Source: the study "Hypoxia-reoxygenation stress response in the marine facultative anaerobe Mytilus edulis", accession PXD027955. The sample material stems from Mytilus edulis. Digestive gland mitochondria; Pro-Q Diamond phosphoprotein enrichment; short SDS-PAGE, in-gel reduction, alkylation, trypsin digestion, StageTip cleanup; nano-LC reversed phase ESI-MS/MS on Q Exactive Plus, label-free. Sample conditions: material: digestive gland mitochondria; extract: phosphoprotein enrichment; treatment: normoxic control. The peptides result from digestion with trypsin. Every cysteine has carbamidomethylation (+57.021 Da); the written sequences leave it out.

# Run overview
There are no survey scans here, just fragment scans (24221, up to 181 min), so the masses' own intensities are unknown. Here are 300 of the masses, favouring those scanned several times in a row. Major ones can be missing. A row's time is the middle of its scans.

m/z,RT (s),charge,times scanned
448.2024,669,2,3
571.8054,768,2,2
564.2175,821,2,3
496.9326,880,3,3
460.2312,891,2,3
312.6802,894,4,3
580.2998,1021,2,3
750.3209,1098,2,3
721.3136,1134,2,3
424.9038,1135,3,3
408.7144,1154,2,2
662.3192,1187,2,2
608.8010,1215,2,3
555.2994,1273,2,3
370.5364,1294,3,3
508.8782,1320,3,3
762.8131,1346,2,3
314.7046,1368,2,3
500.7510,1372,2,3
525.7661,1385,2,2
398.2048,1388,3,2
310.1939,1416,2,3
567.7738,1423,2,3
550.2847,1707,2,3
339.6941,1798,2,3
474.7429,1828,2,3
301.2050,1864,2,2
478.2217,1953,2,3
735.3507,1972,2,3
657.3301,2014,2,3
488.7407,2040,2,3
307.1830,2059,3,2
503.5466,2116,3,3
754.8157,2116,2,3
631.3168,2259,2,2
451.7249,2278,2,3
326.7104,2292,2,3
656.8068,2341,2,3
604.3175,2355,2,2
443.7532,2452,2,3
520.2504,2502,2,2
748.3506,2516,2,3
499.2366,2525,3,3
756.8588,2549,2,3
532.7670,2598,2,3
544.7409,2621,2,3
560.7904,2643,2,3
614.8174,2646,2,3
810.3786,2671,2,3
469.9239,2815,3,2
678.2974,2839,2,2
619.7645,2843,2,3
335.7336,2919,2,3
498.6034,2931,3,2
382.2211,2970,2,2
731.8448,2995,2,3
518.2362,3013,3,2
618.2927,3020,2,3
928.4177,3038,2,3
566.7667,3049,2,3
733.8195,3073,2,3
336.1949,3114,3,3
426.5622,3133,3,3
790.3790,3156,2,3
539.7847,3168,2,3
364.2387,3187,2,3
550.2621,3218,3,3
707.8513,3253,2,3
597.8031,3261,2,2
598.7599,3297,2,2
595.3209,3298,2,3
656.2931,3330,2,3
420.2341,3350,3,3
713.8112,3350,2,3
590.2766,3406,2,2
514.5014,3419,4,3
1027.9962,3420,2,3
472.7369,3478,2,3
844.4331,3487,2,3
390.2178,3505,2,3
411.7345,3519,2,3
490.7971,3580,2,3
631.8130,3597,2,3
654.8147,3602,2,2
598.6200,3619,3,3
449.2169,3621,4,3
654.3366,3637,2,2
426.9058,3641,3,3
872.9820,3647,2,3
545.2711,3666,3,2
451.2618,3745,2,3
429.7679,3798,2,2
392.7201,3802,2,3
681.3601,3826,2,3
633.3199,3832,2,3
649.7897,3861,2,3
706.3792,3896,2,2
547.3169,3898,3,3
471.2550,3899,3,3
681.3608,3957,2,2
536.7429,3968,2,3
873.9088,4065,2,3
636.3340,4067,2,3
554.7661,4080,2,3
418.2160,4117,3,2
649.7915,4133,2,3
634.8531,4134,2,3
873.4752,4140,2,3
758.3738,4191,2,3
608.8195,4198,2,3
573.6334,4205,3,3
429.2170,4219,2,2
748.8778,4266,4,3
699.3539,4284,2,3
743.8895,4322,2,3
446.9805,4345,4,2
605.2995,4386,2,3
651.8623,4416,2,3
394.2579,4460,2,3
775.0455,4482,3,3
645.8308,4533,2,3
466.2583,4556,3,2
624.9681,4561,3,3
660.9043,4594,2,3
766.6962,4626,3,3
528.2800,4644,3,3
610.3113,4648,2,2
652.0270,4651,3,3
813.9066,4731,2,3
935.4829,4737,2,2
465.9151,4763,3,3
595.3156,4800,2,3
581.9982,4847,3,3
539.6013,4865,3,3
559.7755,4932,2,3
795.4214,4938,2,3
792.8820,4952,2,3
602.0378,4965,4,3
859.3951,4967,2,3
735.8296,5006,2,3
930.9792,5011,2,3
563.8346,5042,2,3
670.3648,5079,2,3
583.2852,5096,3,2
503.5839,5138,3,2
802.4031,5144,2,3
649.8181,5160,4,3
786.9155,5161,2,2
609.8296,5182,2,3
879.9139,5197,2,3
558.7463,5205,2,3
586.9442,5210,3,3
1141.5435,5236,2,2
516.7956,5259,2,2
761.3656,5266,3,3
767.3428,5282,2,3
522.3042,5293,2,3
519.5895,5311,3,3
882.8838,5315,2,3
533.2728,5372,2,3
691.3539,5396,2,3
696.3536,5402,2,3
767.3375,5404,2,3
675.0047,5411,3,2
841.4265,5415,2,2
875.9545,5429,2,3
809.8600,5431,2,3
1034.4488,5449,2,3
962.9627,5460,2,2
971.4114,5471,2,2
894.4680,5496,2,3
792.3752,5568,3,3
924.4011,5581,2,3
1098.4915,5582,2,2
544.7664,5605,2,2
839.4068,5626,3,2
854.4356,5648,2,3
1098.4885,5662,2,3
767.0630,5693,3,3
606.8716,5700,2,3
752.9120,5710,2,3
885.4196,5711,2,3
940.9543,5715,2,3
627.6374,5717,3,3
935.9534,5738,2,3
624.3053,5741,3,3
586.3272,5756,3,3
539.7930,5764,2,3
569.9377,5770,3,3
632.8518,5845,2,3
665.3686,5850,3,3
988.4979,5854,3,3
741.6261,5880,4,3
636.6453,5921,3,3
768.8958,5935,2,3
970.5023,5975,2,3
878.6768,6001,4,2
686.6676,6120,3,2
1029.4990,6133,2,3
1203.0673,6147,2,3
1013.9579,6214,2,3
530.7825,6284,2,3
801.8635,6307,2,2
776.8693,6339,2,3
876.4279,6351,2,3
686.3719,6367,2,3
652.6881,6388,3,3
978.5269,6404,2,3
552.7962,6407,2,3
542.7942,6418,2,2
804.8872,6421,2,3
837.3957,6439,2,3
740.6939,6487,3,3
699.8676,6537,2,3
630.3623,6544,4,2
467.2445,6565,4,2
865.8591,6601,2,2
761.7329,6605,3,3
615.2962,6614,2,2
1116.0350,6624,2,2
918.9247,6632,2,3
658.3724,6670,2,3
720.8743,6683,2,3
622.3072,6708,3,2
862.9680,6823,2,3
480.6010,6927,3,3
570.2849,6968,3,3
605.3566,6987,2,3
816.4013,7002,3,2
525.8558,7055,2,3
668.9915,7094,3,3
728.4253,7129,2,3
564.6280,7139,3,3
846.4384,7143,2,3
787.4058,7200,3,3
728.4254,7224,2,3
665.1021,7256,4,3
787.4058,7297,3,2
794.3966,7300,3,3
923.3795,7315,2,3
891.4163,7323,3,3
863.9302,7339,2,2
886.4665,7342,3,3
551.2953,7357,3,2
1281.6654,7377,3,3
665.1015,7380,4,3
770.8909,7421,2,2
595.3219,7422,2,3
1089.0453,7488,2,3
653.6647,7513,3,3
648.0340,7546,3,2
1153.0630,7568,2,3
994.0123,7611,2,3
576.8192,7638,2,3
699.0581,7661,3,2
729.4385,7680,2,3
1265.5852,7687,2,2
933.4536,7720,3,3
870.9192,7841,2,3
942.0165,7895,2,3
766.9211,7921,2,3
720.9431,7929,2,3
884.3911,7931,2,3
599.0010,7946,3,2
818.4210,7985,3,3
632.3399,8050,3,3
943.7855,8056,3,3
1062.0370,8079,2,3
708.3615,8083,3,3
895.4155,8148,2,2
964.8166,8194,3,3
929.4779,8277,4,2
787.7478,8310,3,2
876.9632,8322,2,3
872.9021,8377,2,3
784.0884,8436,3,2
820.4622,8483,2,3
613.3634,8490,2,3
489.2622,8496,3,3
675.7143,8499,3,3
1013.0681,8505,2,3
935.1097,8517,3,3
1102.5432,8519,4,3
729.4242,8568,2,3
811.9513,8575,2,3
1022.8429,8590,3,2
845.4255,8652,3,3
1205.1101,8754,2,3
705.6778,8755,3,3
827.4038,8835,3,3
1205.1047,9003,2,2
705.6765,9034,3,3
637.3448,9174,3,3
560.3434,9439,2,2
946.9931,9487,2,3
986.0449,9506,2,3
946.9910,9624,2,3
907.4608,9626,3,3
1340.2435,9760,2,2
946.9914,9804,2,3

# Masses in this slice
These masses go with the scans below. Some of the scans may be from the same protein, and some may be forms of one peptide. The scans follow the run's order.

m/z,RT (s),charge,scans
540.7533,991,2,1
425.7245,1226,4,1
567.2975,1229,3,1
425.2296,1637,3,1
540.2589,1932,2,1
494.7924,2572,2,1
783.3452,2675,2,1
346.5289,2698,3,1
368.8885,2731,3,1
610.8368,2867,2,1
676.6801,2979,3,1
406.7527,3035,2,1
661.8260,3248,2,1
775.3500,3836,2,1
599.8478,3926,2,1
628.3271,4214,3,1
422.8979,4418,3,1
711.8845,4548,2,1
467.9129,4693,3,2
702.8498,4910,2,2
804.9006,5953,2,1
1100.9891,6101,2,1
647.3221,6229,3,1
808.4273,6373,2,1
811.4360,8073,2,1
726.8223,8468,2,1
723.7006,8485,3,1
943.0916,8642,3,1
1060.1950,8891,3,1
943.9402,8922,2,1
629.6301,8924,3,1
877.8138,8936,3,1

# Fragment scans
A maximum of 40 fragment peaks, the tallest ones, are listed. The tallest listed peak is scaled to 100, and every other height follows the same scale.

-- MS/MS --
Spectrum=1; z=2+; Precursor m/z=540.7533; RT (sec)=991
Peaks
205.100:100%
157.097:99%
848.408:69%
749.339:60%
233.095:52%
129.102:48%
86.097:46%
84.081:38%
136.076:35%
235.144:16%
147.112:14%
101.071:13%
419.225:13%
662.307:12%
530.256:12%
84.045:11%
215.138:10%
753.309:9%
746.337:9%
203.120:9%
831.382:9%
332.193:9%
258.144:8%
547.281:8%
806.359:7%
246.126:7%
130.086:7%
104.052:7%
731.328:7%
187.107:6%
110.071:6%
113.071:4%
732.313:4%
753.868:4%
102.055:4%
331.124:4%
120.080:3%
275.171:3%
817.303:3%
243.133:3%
Annotation: 84.05 imm Q-NH3, 84.08 imm K-NH3, 101.07 imm Q, 104.05 imm M, 129.10 y1-H2O, 130.09 y1-NH3, 147.11 y1, 187.11 internal VS, 205.10 a2, 233.10 b2, 258.14 y2-NH3, 275.17 y2, 331.12 internal SDQ, 332.19 y3, 419.23 y4, 530.26 y5-NH3, 547.28 y5, 662.31 y6, 731.33 y7-H2O, 732.31 y7-NH3, 749.34 y7, 831.38 y8-NH3, 848.41 y8
Best candidate: TMVSDQSGQK (prob. 99%)

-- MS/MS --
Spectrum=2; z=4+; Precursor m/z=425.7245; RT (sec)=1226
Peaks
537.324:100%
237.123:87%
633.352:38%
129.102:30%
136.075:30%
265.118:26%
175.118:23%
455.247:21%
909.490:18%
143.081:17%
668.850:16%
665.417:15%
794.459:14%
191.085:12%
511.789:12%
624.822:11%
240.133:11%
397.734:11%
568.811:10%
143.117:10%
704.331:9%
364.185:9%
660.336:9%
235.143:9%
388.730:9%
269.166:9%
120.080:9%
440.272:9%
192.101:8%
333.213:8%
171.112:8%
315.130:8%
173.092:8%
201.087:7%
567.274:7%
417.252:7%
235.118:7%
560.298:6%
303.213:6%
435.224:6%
Annotation: 136.08 imm Y, 143.12 internal VA-CO, 171.11 internal VA, 173.09 internal AE-CO, 175.12 y1, 201.09 internal AE, 235.12 internal PH, 237.12 a2, 265.12 b2, 269.17 y4²⁺, 303.21 y2, 315.13 internal AEN, 333.21 y5²⁺, 364.19 b3, 388.73 y6-H2O²⁺, 397.73 y6²⁺, 435.22 b4, 440.27 y3, 455.25 y7²⁺, 511.79 y8²⁺, 537.32 y4, 560.30 y9-NH3²⁺, 568.81 y9²⁺, 624.82 y10-NH3²⁺, 660.34 y11-NH3²⁺, 665.42 y5, 668.85 y11²⁺, 794.46 y6, 909.49 y7
Best candidate: TYVAENLDEKPHKR (prob. 99%)

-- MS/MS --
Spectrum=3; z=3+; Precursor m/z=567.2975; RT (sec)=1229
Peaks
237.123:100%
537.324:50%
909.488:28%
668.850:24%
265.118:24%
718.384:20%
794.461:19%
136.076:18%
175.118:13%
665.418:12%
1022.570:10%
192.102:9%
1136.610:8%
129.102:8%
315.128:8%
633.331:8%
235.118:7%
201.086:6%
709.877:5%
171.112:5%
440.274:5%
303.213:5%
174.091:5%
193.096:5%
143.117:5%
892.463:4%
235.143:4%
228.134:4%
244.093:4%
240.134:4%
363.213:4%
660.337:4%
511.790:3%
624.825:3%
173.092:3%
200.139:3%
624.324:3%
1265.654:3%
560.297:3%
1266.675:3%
Same neutral mass as scan 2, at another charge and at about the same time. The peaks in common include scan 2's y2, y3, y4, y5, y6, y7, y8²⁺ and y11²⁺.
Annotation: 136.08 imm Y, 143.12 internal VA-CO, 171.11 internal VA, 173.09 internal AE-CO, 175.12 y1, 200.14 internal NL-CO, 201.09 internal AE, 228.13 internal NL, 235.12 internal PH, 237.12 a2, 244.09 internal EN, 265.12 b2, 303.21 y2, 315.13 internal AEN, 363.21 internal KPH, 440.27 y3, 511.79 y8²⁺, 537.32 y4, 560.30 y9-NH3²⁺, 624.32 y10-H2O²⁺, 624.83 y10-H2O²⁺ M+1, 633.33 y10²⁺, 660.34 y11-NH3²⁺, 665.42 y5, 668.85 y11²⁺, 709.88 y12-NH3²⁺, 718.38 y12²⁺, 794.46 y6, 892.46 y7-NH3, 909.49 y7, 1022.57 y8, 1136.61 y9, 1265.65 y10
Best candidate: TYVAENLDEKPHKR (prob. 99%)

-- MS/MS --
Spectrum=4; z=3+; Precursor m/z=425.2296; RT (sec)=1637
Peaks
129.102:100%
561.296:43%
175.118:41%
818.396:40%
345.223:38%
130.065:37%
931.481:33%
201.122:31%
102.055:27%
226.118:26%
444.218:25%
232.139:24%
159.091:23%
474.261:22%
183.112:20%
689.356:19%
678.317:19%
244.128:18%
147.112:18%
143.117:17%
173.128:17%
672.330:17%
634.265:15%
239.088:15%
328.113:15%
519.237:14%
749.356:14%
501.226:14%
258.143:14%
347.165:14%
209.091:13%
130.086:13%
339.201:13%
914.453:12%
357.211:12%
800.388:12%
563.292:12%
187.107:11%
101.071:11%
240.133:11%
Annotation: 101.07 imm Q, 102.06 imm E, 175.12 y1, 187.11 a2, 345.22 y3, 357.21 internal DKL, 474.26 y4, 561.30 y5, 672.33 y6-NH3, 689.36 y6, 800.39 y7-H2O, 818.40 y7, 914.45 y8-NH3, 931.48 y8
Best candidate: VDKLEQSEAVR (prob. 99%)

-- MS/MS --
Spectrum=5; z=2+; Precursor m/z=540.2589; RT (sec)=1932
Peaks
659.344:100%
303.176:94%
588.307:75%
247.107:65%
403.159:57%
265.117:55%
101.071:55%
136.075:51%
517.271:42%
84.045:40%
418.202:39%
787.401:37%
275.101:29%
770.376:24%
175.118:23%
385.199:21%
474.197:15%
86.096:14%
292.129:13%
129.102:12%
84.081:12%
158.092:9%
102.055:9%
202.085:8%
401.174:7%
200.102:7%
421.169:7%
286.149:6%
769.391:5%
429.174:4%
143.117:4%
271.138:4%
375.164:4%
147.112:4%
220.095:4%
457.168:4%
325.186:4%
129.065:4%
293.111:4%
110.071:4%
Annotation: 84.05 imm E-H2O, 101.07 imm Q, 102.06 a1, 129.07 internal GA, 136.08 imm Y, 158.09 y1-NH3, 175.12 y1, 200.10 internal QA, 265.12 a2, 271.14 internal QAA, 275.10 b2-H2O, 286.15 y3-NH3, 292.13 internal YQ, 293.11 b2, 303.18 y3, 385.20 y8-H2O²⁺, 401.17 y4-NH3, 403.16 b3-H2O, 418.20 y4, 421.17 b3, 474.20 b4-H2O, 517.27 y5, 588.31 y6, 659.34 y7, 769.39 y8-H2O, 770.38 y8-NH3, 787.40 y8
Best candidate: EYQAAVDGAR (prob. 99%)

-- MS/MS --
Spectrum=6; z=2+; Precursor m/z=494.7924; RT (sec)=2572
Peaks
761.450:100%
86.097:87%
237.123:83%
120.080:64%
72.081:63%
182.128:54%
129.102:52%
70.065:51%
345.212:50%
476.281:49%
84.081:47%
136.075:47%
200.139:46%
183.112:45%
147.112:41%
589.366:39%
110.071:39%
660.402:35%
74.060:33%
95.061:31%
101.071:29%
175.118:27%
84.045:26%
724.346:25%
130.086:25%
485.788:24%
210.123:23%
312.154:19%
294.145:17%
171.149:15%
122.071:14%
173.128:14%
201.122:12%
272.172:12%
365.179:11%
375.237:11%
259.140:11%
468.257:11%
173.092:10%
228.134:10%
Annotation: 72.08 imm V, 74.06 imm T, 84.05 imm Q-NH3, 86.10 imm L/I, 101.07 a1, 173.09 internal TA, 173.13 internal VT-CO, 175.12 y1, 183.11 internal VT-H2O, 200.14 a2, 201.12 internal VT, 210.12 b2-H2O, 228.13 b2, 259.14 y2-NH3, 312.15 b3-NH3, 375.24 y3, 476.28 y4, 485.79 p-H2O²⁺, 589.37 y5, 660.40 y6, 761.45 y7
Best candidate: QVTALTVTR (prob. 99%)

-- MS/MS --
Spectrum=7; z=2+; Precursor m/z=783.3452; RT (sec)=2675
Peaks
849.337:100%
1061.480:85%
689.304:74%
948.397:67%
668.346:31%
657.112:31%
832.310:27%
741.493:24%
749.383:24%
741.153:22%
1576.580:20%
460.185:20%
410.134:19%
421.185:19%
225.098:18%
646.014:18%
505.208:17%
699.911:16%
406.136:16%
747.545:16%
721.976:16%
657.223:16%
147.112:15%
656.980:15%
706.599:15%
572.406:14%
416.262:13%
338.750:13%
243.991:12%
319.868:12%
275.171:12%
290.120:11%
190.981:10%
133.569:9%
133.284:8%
Annotation: 147.11 y1, 406.14 b4, 421.19 y4, 505.21 b5, 689.30 y7, 832.31 y8-NH3, 849.34 y8, 948.40 y9, 1061.48 y10
Best candidate: SGM(+15.99)NVLVCGPNGCGK (prob. 99%)

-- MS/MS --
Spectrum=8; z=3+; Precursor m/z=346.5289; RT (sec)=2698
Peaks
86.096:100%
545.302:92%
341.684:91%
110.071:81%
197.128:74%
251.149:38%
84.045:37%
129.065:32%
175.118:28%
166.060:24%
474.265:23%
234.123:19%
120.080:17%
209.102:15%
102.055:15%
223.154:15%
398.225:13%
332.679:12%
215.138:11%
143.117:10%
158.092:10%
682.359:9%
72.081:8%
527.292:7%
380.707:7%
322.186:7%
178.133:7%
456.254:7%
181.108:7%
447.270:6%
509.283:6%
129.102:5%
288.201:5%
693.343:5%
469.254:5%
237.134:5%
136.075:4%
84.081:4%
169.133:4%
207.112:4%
Annotation: 84.05 imm E-H2O, 86.10 imm L/I, 102.06 a1, 110.07 imm H, 158.09 y1-NH3, 175.12 y1, 181.11 internal HA-CO, 209.10 internal HA, 215.14 a2, 223.15 internal LH-CO, 251.15 internal LH, 288.20 y2, 322.19 internal LHA, 332.68 y6-H2O²⁺, 341.68 y6²⁺, 398.23 y7²⁺, 456.25 y4-H2O, 474.27 y4, 527.29 y5-H2O, 545.30 y5, 682.36 y6
Best candidate: EILHAEGIR (prob. 99%)

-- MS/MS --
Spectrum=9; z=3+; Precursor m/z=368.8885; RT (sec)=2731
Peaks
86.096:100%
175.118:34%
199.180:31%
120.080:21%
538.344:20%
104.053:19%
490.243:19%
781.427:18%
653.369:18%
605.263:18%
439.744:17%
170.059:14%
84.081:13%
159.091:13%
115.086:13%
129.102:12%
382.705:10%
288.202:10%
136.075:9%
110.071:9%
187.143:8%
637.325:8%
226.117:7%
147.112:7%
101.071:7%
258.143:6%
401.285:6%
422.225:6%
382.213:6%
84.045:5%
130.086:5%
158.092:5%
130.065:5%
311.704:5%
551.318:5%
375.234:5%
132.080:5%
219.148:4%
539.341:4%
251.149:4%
Annotation: 84.05 imm Q-NH3, 86.10 imm L/I, 101.07 imm Q, 110.07 imm H, 158.09 y1-NH3, 175.12 y1, 199.18 a2, 226.12 internal PQ, 251.15 internal HI, 288.20 y2, 382.21 y6-H2O²⁺, 382.71 y6-NH3²⁺, 401.29 y3, 439.74 y7²⁺, 538.34 y4, 653.37 y5, 781.43 y6
Best candidate: IIPQDHIIR (prob. 99%)

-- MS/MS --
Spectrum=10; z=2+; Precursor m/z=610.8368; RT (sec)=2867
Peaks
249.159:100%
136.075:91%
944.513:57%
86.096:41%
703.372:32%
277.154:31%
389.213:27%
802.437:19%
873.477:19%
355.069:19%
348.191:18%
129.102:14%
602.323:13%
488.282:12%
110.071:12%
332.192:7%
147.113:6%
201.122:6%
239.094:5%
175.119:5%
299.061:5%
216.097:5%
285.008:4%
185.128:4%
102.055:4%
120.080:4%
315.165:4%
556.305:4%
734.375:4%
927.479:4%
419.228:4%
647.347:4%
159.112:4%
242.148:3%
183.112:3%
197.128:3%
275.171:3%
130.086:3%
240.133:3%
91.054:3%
Annotation: 86.10 imm L/I, 129.10 y1-H2O, 130.09 y1-NH3, 136.08 imm Y, 147.11 y1, 183.11 internal VT-H2O, 185.13 internal IA, 201.12 internal VT, 216.10 internal TN, 242.15 internal AAV, 249.16 a2, 275.17 y2, 277.15 b2, 315.17 y3-NH3, 332.19 y3, 348.19 b3, 389.21 y4, 419.23 b4, 488.28 y5, 602.32 y6, 703.37 y7, 802.44 y8, 873.48 y9, 927.48 y10-NH3, 944.51 y10
Best candidate: YIAAVTNVGGQK (prob. 99%)

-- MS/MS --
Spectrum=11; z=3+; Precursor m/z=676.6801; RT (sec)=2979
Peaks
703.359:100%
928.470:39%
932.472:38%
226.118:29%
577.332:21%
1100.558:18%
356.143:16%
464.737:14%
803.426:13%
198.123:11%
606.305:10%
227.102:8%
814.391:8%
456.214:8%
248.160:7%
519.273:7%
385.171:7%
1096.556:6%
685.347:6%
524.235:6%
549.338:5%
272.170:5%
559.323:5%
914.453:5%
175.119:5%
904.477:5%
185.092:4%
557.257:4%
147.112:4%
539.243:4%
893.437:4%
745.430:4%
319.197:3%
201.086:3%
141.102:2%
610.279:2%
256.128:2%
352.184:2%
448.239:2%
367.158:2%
Annotation: 147.11 y1, 185.09 internal PS, 198.12 internal PQ-CO, 201.09 internal AE, 226.12 internal PQ, 227.10 internal PE, 248.16 y2, 256.13 internal PSA, 319.20 y3, 352.18 y7²⁺, 356.14 internal PEE, 385.17 internal PSAE, 448.24 y4, 464.74 y9²⁺, 519.27 y5, 524.24 internal PEEPA, 549.34 a5, 557.26 internal PSAEAT, 559.32 b5-H2O, 577.33 b5, 606.31 y6, 610.28 internal PQPSAE, 685.35 y7-H2O, 703.36 y7, 803.43 b7, 814.39 y8-NH3, 904.48 a8, 914.45 b8-H2O, 928.47 y9, 932.47 b8, 1096.56 y11, 1100.56 b10
Best candidate: KLTYAPEEPAPQPSAEATK (prob. 99%)

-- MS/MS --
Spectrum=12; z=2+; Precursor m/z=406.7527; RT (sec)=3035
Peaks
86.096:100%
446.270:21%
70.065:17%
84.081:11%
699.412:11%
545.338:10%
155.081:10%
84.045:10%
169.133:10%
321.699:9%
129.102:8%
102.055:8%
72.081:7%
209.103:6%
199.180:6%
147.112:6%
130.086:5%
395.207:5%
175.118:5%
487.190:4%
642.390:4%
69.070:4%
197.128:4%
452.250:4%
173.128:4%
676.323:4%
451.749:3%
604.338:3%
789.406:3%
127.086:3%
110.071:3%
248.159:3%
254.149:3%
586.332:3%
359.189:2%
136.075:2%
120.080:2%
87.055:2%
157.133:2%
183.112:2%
Annotation: 70.07 imm P, 72.08 imm V, 86.10 imm L/I, 127.09 internal GP-CO, 155.08 internal GP, 169.13 internal PV-CO, 175.12 y1, 197.13 internal PV, 254.15 internal GPV, 321.70 y6²⁺, 446.27 y4, 545.34 y5, 642.39 y6, 699.41 y7
Best candidate: IGPVGLTR (prob. 99%)

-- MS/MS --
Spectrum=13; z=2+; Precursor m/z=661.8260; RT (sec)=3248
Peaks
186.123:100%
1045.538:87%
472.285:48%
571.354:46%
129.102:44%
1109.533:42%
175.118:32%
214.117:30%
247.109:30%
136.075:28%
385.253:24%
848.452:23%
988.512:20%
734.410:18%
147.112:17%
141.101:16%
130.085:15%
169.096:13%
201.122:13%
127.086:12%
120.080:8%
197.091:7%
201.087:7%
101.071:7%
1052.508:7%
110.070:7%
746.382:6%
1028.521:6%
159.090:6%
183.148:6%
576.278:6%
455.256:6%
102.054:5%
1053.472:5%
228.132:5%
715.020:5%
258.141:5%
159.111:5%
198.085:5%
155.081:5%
Annotation: 136.08 imm Y, 175.12 y1, 186.12 a2, 197.09 b2-NH3, 214.12 b2, 385.25 y3, 455.26 y4-NH3, 472.29 y4, 571.35 y5, 734.41 y6, 848.45 y7, 988.51 y9-CH4SO, 1045.54 y10-CH4SO, 1052.51 y9, 1109.53 y10
Best candidate: NVGGM(+15.99)NYVSPIR (prob. 99%)

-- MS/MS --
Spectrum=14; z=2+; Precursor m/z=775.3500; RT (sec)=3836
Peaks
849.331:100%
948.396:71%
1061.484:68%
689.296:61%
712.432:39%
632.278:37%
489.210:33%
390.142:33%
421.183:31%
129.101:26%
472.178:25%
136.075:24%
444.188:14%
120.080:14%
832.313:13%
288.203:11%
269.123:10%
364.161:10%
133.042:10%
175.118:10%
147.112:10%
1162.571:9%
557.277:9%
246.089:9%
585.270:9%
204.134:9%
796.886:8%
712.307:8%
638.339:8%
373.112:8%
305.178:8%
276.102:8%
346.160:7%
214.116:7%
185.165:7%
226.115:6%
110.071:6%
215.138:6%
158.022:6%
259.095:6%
Against scan 7, this peptide measures about 15.99 Da lighter. Shared peaks include that scan's y1, y4, y7, y8, y9 and y10. Shifted by that mass: scan 7's b4 to 390.14, b5 to 489.21.
Annotation: 129.10 y1-H2O, 133.04 imm C(cam), 147.11 y1, 204.13 y2, 214.12 internal NV, 246.09 internal MN, 269.12 internal GPN, 276.10 b3, 364.16 y3, 373.11 b4-NH3, 390.14 b4, 421.18 y4, 472.18 b5-NH3, 489.21 b5, 585.27 b6-NH3, 632.28 y6, 689.30 y7, 832.31 y8-NH3, 849.33 y8, 948.40 y9, 1061.48 y10
Best candidate: SGMNVLVCGPNGCGK (prob. 99%)

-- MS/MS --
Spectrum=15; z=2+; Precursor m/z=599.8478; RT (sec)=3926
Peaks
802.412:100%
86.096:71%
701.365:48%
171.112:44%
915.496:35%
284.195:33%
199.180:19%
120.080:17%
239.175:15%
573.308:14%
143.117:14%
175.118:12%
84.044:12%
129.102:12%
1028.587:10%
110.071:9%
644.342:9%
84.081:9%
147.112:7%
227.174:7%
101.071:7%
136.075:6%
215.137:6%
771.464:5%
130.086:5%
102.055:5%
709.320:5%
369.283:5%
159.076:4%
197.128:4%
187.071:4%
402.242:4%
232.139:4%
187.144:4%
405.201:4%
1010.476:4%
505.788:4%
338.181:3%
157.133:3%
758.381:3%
Annotation: 86.10 imm L/I, 143.12 a2, 159.08 internal TG, 171.11 b2, 175.12 y1, 187.14 internal IT-CO, 197.13 internal IT-H2O, 199.18 internal LI-CO, 215.14 internal IT, 227.17 internal LI, 232.14 y2, 284.20 b3, 402.24 y4, 505.79 y11-H2O²⁺, 573.31 y6, 644.34 y7, 701.37 y8, 802.41 y9, 915.50 y10, 1028.59 y11
Best candidate: VALITGAGNGIGR (prob. 99%)

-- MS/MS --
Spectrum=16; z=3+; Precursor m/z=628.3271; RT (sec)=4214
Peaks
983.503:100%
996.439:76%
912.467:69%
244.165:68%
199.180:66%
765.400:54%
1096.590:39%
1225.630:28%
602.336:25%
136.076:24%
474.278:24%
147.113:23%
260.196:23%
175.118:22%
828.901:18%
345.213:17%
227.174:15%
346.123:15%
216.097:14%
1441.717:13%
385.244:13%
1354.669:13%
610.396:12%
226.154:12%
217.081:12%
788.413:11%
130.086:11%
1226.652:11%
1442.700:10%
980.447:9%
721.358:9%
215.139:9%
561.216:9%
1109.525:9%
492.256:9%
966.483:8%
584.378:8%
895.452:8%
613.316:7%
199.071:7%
Annotation: 136.08 imm Y, 175.12 y1, 199.07 internal SE-H2O, 199.18 a2, 215.14 internal IT, 216.10 internal TN, 217.08 internal SE, 227.17 b2, 346.12 internal SEE, 474.28 y4, 492.26 y8²⁺, 602.34 y5, 613.32 y10²⁺, 721.36 y12²⁺, 765.40 y6, 828.90 y14²⁺, 912.47 y7, 966.48 y8-NH3, 983.50 y8, 1096.59 y9, 1225.63 y10, 1354.67 y11, 1441.72 y12
Best candidate: LITNSEEIAFYQGNKR (prob. 99%)

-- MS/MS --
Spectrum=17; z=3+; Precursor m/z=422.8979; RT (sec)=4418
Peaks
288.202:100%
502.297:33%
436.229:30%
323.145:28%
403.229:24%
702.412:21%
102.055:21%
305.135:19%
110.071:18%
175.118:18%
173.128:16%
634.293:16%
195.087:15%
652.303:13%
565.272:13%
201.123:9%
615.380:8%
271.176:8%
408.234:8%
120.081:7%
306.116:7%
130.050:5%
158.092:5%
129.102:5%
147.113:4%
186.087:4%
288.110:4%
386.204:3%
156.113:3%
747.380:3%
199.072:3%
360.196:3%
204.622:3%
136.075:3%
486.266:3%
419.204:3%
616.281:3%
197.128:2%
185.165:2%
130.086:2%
Annotation: 102.06 imm E, 110.07 imm H, 158.09 y1-NH3, 173.13 internal SI-CO, 175.12 y1, 186.09 internal GQ, 195.09 b2, 201.12 internal SI, 271.18 y2-NH3, 288.20 y2, 305.14 b3-H2O, 306.12 b3-NH3, 323.15 b3, 386.20 y3-NH3, 403.23 y3, 408.23 a4, 419.20 b4-NH3, 436.23 b4, 502.30 y4, 565.27 b5, 615.38 y5, 634.29 b6-H2O, 652.30 b6, 702.41 y6, 747.38 b7-H2O
Best candidate: HGQLESIVDLR (prob. 99%)

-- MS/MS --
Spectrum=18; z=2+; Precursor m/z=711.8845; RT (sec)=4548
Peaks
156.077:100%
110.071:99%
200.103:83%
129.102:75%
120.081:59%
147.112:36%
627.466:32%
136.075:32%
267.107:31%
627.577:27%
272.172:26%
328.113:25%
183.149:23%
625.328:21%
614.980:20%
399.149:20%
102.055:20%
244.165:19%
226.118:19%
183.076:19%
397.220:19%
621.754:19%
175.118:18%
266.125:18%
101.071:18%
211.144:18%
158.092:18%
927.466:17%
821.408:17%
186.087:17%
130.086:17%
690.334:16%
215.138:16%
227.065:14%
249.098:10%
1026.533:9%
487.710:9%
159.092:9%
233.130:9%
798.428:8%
Annotation: 101.07 imm Q, 102.06 imm E, 110.07 imm H, 156.08 y1, 183.08 b2-NH3, 200.10 b2, 266.13 y2-H2O, 267.11 y2-NH3, 397.22 y3, 625.33 y5, 798.43 b7, 927.47 b8, 1026.53 b9
Best candidate: AQIDKELEVLQH (prob. 90%)

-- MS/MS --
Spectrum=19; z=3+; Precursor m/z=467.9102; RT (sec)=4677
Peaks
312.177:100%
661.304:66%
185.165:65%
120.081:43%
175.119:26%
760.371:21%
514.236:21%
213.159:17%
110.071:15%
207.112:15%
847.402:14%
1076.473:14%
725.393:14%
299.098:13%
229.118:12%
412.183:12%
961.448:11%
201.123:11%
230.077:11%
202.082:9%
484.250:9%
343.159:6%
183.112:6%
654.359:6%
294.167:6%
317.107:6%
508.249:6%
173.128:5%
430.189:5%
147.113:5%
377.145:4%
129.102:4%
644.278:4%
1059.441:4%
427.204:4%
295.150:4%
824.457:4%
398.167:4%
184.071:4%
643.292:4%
Annotation: 110.07 imm H, 120.08 imm F, 175.12 y1, 184.07 internal NS-H2O, 185.17 a2, 201.12 internal LD-CO, 202.08 internal NS, 213.16 b2, 229.12 internal LD, 230.08 internal DN, 294.17 y2-H2O, 295.15 y2-NH3, 299.10 internal DNS-H2O, 312.18 y2, 317.11 internal DNS, 343.16 internal LDN, 427.20 y3, 430.19 internal LDNS, 514.24 y4, 643.29 y5-H2O, 644.28 y5-NH3, 661.30 y5, 760.37 y6, 847.40 y7, 961.45 y8, 1059.44 y9-NH3, 1076.47 y9
Best candidate: IVLDNSVFSDHR (prob. 99%)

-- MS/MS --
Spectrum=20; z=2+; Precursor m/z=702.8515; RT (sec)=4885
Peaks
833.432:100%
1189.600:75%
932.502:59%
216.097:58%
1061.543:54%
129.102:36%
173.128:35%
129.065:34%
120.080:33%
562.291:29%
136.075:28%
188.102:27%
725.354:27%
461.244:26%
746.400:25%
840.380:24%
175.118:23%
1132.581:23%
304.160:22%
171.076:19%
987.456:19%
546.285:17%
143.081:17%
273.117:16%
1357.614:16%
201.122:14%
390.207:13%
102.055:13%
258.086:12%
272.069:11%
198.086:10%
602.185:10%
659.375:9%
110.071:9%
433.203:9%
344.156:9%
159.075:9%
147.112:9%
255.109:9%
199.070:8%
Annotation: nothing assigned
Best candidate: no confident match

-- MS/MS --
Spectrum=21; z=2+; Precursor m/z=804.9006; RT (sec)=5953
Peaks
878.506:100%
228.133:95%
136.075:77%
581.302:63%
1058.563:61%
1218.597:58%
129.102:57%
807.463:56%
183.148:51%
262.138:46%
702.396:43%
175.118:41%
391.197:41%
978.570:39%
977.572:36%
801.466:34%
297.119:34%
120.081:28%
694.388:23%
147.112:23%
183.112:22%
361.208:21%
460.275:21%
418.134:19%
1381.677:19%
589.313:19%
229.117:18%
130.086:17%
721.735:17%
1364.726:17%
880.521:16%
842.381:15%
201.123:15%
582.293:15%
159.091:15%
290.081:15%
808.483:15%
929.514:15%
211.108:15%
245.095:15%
Annotation: 129.10 y1-H2O, 130.09 y1-NH3, 136.08 imm Y, 147.11 y1, 201.12 internal EV-CO, 211.11 b2-NH3, 228.13 b2, 229.12 internal EV, 262.14 y2, 290.08 internal CE, 361.21 y3, 391.20 b3, 418.13 internal CEQ, 460.28 y4, 589.31 y5, 702.40 y6, 801.47 y7, 929.51 y8, 1058.56 y9, 1218.60 y10, 1381.68 y11
Best candidate: LNYCEQVIEVVDK (prob. 99%)

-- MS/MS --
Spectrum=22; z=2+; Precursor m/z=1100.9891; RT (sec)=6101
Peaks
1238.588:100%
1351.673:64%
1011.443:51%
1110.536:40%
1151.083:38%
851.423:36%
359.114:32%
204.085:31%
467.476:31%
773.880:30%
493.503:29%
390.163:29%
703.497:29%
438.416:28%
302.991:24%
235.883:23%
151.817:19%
Annotation: 851.42 y7, 1011.44 y8, 1110.54 y9, 1238.59 y10, 1351.67 y11
Best candidate: GQCDM(+15.99)ELIQVCNENSLFK (prob. 90%)

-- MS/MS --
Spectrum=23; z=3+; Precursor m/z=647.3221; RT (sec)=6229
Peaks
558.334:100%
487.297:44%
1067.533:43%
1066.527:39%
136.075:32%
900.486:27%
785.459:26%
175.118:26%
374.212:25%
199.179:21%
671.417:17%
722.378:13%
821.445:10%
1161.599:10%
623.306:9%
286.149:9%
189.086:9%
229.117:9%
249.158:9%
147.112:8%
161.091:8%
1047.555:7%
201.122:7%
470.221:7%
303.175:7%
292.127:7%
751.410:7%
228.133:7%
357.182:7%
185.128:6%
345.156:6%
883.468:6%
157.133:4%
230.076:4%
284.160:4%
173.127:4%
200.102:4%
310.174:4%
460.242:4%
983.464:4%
Annotation: 136.08 imm Y, 157.13 internal IA-CO, 161.09 a2, 173.13 internal SI-CO, 175.12 y1, 185.13 internal IA, 189.09 b2, 200.10 internal AQ, 201.12 internal SI, 228.13 internal NI, 229.12 internal ID, 230.08 internal DN, 284.16 b3-H2O, 286.15 y2-NH3, 292.13 internal YQ, 303.18 y2, 357.18 y3-NH3, 374.21 y3, 470.22 b5-H2O, 487.30 y4, 558.33 y5, 671.42 y6, 785.46 y7, 883.47 y8-NH3, 900.49 y8, 1047.56 y9, 1161.60 y10
Best candidate: TSIDAYQNFDNIALAQR (prob. 99%)

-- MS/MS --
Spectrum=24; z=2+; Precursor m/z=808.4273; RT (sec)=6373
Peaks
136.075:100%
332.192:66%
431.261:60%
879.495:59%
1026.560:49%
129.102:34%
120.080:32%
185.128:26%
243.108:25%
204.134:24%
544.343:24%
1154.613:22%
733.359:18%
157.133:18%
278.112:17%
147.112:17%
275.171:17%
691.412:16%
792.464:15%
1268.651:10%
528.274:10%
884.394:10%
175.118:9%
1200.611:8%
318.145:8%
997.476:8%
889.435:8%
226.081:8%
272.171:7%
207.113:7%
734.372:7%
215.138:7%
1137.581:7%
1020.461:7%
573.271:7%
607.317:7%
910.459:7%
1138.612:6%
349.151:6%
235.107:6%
Annotation: 120.08 imm F, 129.10 y1-H2O, 136.08 imm Y, 147.11 y1, 157.13 a2, 185.13 b2, 204.13 y2, 207.11 internal AY-CO, 235.11 internal AY, 243.11 internal NQ, 275.17 y3, 278.11 internal YN, 332.19 y4, 349.15 internal AYN, 431.26 y5, 544.34 y6, 573.27 b5-NH3, 691.41 y7, 792.46 y8, 879.50 y9, 1026.56 y10, 1137.58 y11-NH3, 1154.61 y11, 1268.65 y12
Best candidate: IAYNQFSTFIVGAGK (prob. 99%)

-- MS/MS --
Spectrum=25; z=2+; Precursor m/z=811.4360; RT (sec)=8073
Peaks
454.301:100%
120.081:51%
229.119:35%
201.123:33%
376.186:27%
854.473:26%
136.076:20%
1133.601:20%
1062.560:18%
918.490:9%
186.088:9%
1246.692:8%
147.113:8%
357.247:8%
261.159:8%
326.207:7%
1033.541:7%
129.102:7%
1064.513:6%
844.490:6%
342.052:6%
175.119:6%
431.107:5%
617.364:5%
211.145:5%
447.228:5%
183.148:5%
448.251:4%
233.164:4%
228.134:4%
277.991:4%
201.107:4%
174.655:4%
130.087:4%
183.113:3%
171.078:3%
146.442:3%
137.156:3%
Annotation: 120.08 imm F, 129.10 y1-H2O, 130.09 y1-NH3, 136.08 imm Y, 147.11 y1, 183.15 internal PI-CO, 201.12 a2, 211.15 internal PI, 228.13 internal QV, 229.12 b2, 233.16 internal LF-CO, 261.16 internal LF, 357.25 y3, 376.19 b3, 454.30 y4, 617.36 y5, 844.49 y7, 1062.56 y9, 1133.60 y10, 1246.69 y11
Best candidate: DLFLASMQVYPPIK (prob. 99%)

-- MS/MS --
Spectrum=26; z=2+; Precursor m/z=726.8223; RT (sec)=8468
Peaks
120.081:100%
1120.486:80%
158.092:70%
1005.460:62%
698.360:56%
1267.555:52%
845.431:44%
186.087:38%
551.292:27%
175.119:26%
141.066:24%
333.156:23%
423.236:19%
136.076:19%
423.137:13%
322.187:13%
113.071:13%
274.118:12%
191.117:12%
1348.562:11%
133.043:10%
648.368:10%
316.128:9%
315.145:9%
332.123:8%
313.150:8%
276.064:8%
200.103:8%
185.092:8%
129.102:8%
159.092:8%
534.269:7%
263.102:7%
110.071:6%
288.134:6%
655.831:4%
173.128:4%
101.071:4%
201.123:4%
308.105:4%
Annotation: 101.07 imm Q, 120.08 imm F, 133.04 imm C(cam), 158.09 a2, 175.12 y1, 186.09 b2, 263.10 internal FD, 276.06 internal DC, 308.11 internal CF, 315.15 b3-H2O, 316.13 b3-NH3, 322.19 y2, 333.16 b3, 423.24 y3, 534.27 y4-NH3, 551.29 y4, 698.36 y5, 845.43 y6, 1005.46 y7, 1120.49 y8, 1267.56 y9
Best candidate: NAFDCFFQTFR (prob. 99%)

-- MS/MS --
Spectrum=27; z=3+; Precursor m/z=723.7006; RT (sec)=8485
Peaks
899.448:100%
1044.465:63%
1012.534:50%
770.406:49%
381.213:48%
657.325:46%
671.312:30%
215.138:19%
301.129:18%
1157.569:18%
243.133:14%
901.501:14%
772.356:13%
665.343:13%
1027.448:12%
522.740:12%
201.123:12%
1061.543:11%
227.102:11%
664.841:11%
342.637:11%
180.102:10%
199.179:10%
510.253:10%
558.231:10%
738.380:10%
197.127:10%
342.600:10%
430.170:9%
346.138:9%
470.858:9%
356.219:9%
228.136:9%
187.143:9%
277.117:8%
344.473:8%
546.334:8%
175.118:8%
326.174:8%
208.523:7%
Annotation: 187.14 internal LT-CO, 197.13 internal LT-H2O, 215.14 internal LT, 243.13 internal IE, 277.12 internal FE, 301.13 b2, 356.22 internal LIE, 381.21 y3, 430.17 b3, 510.25 y4, 522.74 b9²⁺, 558.23 b4, 657.33 y5, 671.31 b5, 770.41 y6, 772.36 b6, 899.45 y7, 1012.53 y8, 1027.45 b9-NH3, 1044.47 b9, 1157.57 b10
Best candidate: YHEQLTTNGLIEIFESFK (prob. 99%)

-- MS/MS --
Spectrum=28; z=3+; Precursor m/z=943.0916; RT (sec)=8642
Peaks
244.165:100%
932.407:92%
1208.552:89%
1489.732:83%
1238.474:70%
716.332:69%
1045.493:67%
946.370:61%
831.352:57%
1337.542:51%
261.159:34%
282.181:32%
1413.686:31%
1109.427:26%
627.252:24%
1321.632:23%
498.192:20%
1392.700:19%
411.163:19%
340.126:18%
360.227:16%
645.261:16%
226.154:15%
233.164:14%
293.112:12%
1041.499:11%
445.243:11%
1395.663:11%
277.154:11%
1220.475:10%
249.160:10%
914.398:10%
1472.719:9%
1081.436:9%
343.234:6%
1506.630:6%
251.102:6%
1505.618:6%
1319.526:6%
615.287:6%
Annotation: nothing assigned
Best candidate: none found

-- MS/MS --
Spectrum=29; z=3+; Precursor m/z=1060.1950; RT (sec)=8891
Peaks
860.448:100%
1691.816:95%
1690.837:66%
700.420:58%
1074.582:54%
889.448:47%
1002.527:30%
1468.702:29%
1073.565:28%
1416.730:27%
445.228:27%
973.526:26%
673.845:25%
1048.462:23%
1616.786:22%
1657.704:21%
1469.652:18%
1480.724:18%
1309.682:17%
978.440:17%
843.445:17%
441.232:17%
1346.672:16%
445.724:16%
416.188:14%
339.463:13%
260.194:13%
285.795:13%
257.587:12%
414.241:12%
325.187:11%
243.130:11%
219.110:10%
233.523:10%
Annotation: 219.11 internal AF, 243.13 internal LE, 260.19 y2, 325.19 internal LNP, 441.23 internal PTEL, 445.23 b8²⁺, 700.42 y6, 860.45 y7, 889.45 b8, 973.53 y8, 1002.53 b9, 1073.57 b10, 1074.58 y9, 1416.73 b15, 1468.70 y12
Best candidate: HLNPLENALAGSGAAFFCSFTLCPTELIK (prob. 90%)

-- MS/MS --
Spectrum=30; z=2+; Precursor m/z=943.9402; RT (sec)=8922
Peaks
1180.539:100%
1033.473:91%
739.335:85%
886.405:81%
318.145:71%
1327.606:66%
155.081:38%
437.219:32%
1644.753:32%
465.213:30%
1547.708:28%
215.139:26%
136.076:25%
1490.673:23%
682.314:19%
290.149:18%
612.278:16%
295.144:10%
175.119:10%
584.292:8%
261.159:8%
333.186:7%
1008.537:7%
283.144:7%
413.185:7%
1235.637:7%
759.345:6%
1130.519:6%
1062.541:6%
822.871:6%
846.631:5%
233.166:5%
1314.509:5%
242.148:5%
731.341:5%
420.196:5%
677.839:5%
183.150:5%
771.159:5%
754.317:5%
Annotation: 136.08 imm Y, 155.08 internal PG, 175.12 y1, 215.14 a2, 295.14 internal FF, 318.15 internal PGY, 333.19 y3, 465.21 internal PGYF, 612.28 internal PGYFF, 682.31 y6, 739.34 y7, 759.35 internal PGYFFF, 822.87 y14²⁺, 886.41 y8, 1033.47 y9, 1180.54 y10, 1327.61 y11, 1490.67 y12, 1644.75 y14
Best candidate: EIPGYFFFFGGYEASR (prob. 99%)

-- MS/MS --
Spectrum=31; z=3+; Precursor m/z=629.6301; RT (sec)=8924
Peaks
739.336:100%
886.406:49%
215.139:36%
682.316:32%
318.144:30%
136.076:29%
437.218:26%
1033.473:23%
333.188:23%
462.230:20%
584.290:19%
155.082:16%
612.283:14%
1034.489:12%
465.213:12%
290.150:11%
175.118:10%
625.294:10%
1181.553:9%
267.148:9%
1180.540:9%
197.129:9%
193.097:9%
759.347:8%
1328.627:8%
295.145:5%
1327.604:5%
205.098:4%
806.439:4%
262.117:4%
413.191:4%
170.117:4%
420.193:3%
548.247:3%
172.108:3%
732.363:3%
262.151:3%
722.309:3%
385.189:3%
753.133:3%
Same neutral mass as scan 30, in a different charge state and at about the same time. Recurring here: that scan's y1, y3, y6, y7, y8, y9, y10 and y11.
Annotation: 136.08 imm Y, 155.08 internal PG, 175.12 y1, 205.10 internal FG, 215.14 a2, 262.12 internal FGG, 262.15 y2, 267.15 internal FF-CO, 295.15 internal FF, 318.14 internal PGY, 333.19 y3, 462.23 y4, 465.21 internal PGYF, 612.28 internal PGYFF, 625.29 y5, 682.32 y6, 722.31 y7-NH3, 739.34 y7, 759.35 internal PGYFFF, 886.41 y8, 1033.47 y9, 1180.54 y10, 1181.55 y10 M+1, 1327.60 y11
Best candidate: EIPGYFFFFGGYEASR (prob. 99%)

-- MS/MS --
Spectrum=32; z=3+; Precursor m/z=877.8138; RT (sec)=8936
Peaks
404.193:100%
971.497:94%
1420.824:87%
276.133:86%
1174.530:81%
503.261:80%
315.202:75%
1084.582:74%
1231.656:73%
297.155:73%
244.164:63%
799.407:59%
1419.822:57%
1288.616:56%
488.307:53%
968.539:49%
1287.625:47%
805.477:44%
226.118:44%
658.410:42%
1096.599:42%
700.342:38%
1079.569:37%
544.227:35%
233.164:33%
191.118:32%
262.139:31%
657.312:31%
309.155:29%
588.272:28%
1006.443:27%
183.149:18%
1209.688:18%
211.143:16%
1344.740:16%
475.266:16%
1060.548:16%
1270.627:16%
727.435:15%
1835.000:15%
Annotation: 226.12 internal PGA, 262.14 y2, 276.13 b2, 297.16 internal PAQ, 404.19 b3, 475.27 a4, 488.31 y4, 503.26 b4, 658.41 y6, 799.41 b7, 805.48 y7, 968.54 y8, 1079.57 y9-NH3, 1096.60 y9, 1209.69 y10, 1419.82 y12, 1420.82 y12 M+1
Best candidate: FQQVPAQPGATSPLLQYFGILLDK (prob. 99%)

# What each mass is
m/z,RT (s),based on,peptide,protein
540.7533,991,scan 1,TMVSDQSGQK,ABCD3 (A0A8S3TEX9)
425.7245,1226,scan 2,TYVAENLDEKPHKR,ARRB (A0A8S3SSM3)
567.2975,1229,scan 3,TYVAENLDEKPHKR,ARRB (A0A8S3SSM3)
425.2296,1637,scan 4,VDKLEQSEAVR,Clathrin heavy chain (A0A8S3Q3R5)
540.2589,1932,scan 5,EYQAAVDGAR,Clathrin heavy chain (A0A8S3Q3R5)
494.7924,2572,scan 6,QVTALTVTR,RMND1 (A0A8S3UWY1)
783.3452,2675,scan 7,SGM(+15.99)NVLVCGPNGCGK,ABCD3 (A0A8S3TEX9)
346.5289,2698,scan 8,EILHAEGIR,SLC25A2_15 (A0A8S3TBP2)
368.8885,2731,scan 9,IIPQDHIIR,ABCD3 (A0A8S3TEX9)
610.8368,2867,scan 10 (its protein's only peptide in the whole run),YIAAVTNVGGQK,MYO1 (A0A8S3T0F3) (rests on one peptide)
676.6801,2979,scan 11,KLTYAPEEPAPQPSAEATK,ARRB (A0A8S3SSM3)
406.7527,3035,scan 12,IGPVGLTR,SLC25A2_15 (A0A8S3TBP2)
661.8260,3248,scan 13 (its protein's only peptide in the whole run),NVGGM(+15.99)NYVSPIR,Dipeptidyl peptidase 1 (A0A8S3QB84) (rests on one peptide)
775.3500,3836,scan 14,SGMNVLVCGPNGCGK,ABCD3 (A0A8S3TEX9)
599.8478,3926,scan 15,VALITGAGNGIGR,Peroxisomal multifunctional enzyme type 2 (A0A8S3VDI8)
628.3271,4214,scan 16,LITNSEEIAFYQGNKR,ABCD3 (A0A8S3TEX9)
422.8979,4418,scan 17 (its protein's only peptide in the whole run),HGQLESIVDLR,Neurotransmitter-gated ion-channel ligand-binding domain-containing protein (A0A8S3RPW3) (rests on one peptide)
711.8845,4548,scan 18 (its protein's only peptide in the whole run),AQIDKELEVLQH,Large ribosomal subunit protein mL50 (A0A8S3PTT0) (rests on one peptide)
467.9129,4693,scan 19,IVLDNSVFSDHR,Clathrin heavy chain (A0A8S3Q3R5)
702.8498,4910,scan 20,unlabelled,-
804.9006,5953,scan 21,LNYCEQVIEVVDK,RMND1 (A0A8S3UWY1)
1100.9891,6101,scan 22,GQCDM(+15.99)ELIQVCNENSLFK,Clathrin heavy chain (A0A8S3Q3R5)
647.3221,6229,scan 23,TSIDAYQNFDNIALAQR,Clathrin heavy chain (A0A8S3Q3R5)
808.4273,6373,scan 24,IAYNQFSTFIVGAGK,Peroxisomal multifunctional enzyme type 2 (A0A8S3VDI8)
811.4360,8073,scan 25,DLFLASMQVYPPIK,ARRB (A0A8S3SSM3)
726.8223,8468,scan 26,NAFDCFFQTFR,SLC25A2_15 (A0A8S3TBP2)
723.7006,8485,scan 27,YHEQLTTNGLIEIFESFK,Clathrin heavy chain (A0A8S3Q3R5)
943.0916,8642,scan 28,unlabelled,-
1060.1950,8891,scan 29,HLNPLENALAGSGAAFFCSFTLCPTELIK,SLC25A2_15 (A0A8S3TBP2)
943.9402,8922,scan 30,EIPGYFFFFGGYEASR,SLC25A2_15 (A0A8S3TBP2)
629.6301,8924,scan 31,EIPGYFFFFGGYEASR,SLC25A2_15 (A0A8S3TBP2)
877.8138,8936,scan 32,FQQVPAQPGATSPLLQYFGILLDK,Clathrin heavy chain (A0A8S3Q3R5)

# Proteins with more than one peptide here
- Scans 1, 7, 9, 14 and 16: 4 peptides of ABCD3 (MEDL_44810, A0A8S3TEX9). These scans cover residues 315-330, 451-460, 473-481 and 505-519 of its 533 residues.
- Scans 2, 3, 11 and 25: 3 peptides of ARRB (MEDL_37092, A0A8S3SSM3). These scans cover residues 90-103, 160-173 and 182-200 of its 425 residues.
- Scans 4, 5, 19, 22, 23, 27 and 32: 7 peptides of Clathrin heavy chain (MEDL_5852, A0A8S3Q3R5). These scans cover residues 407-430, 695-712, 930-947, 1017-1028, 1267-1276, 1513-1529 and 1641-1651 of its 1706 residues.
- Scans 6 and 21: 2 peptides of RMND1 (MEDL_59039, A0A8S3UWY1). These scans cover residues 88-96 and 360-372 of its 431 residues.
- Scans 8, 12, 26, 29, 30 and 31: 5 peptides of SLC25A2_15 (MEDL_43792, A0A8S3TBP2). These scans cover residues 75-85, 132-160, 184-200 and 213-228 of its 337 residues.
- Scans 15 and 24: 2 peptides of Peroxisomal multifunctional enzyme type 2 (MEDL_66779, A0A8S3VDI8). These scans cover residues 11-23 and 446-460 of its 700 residues.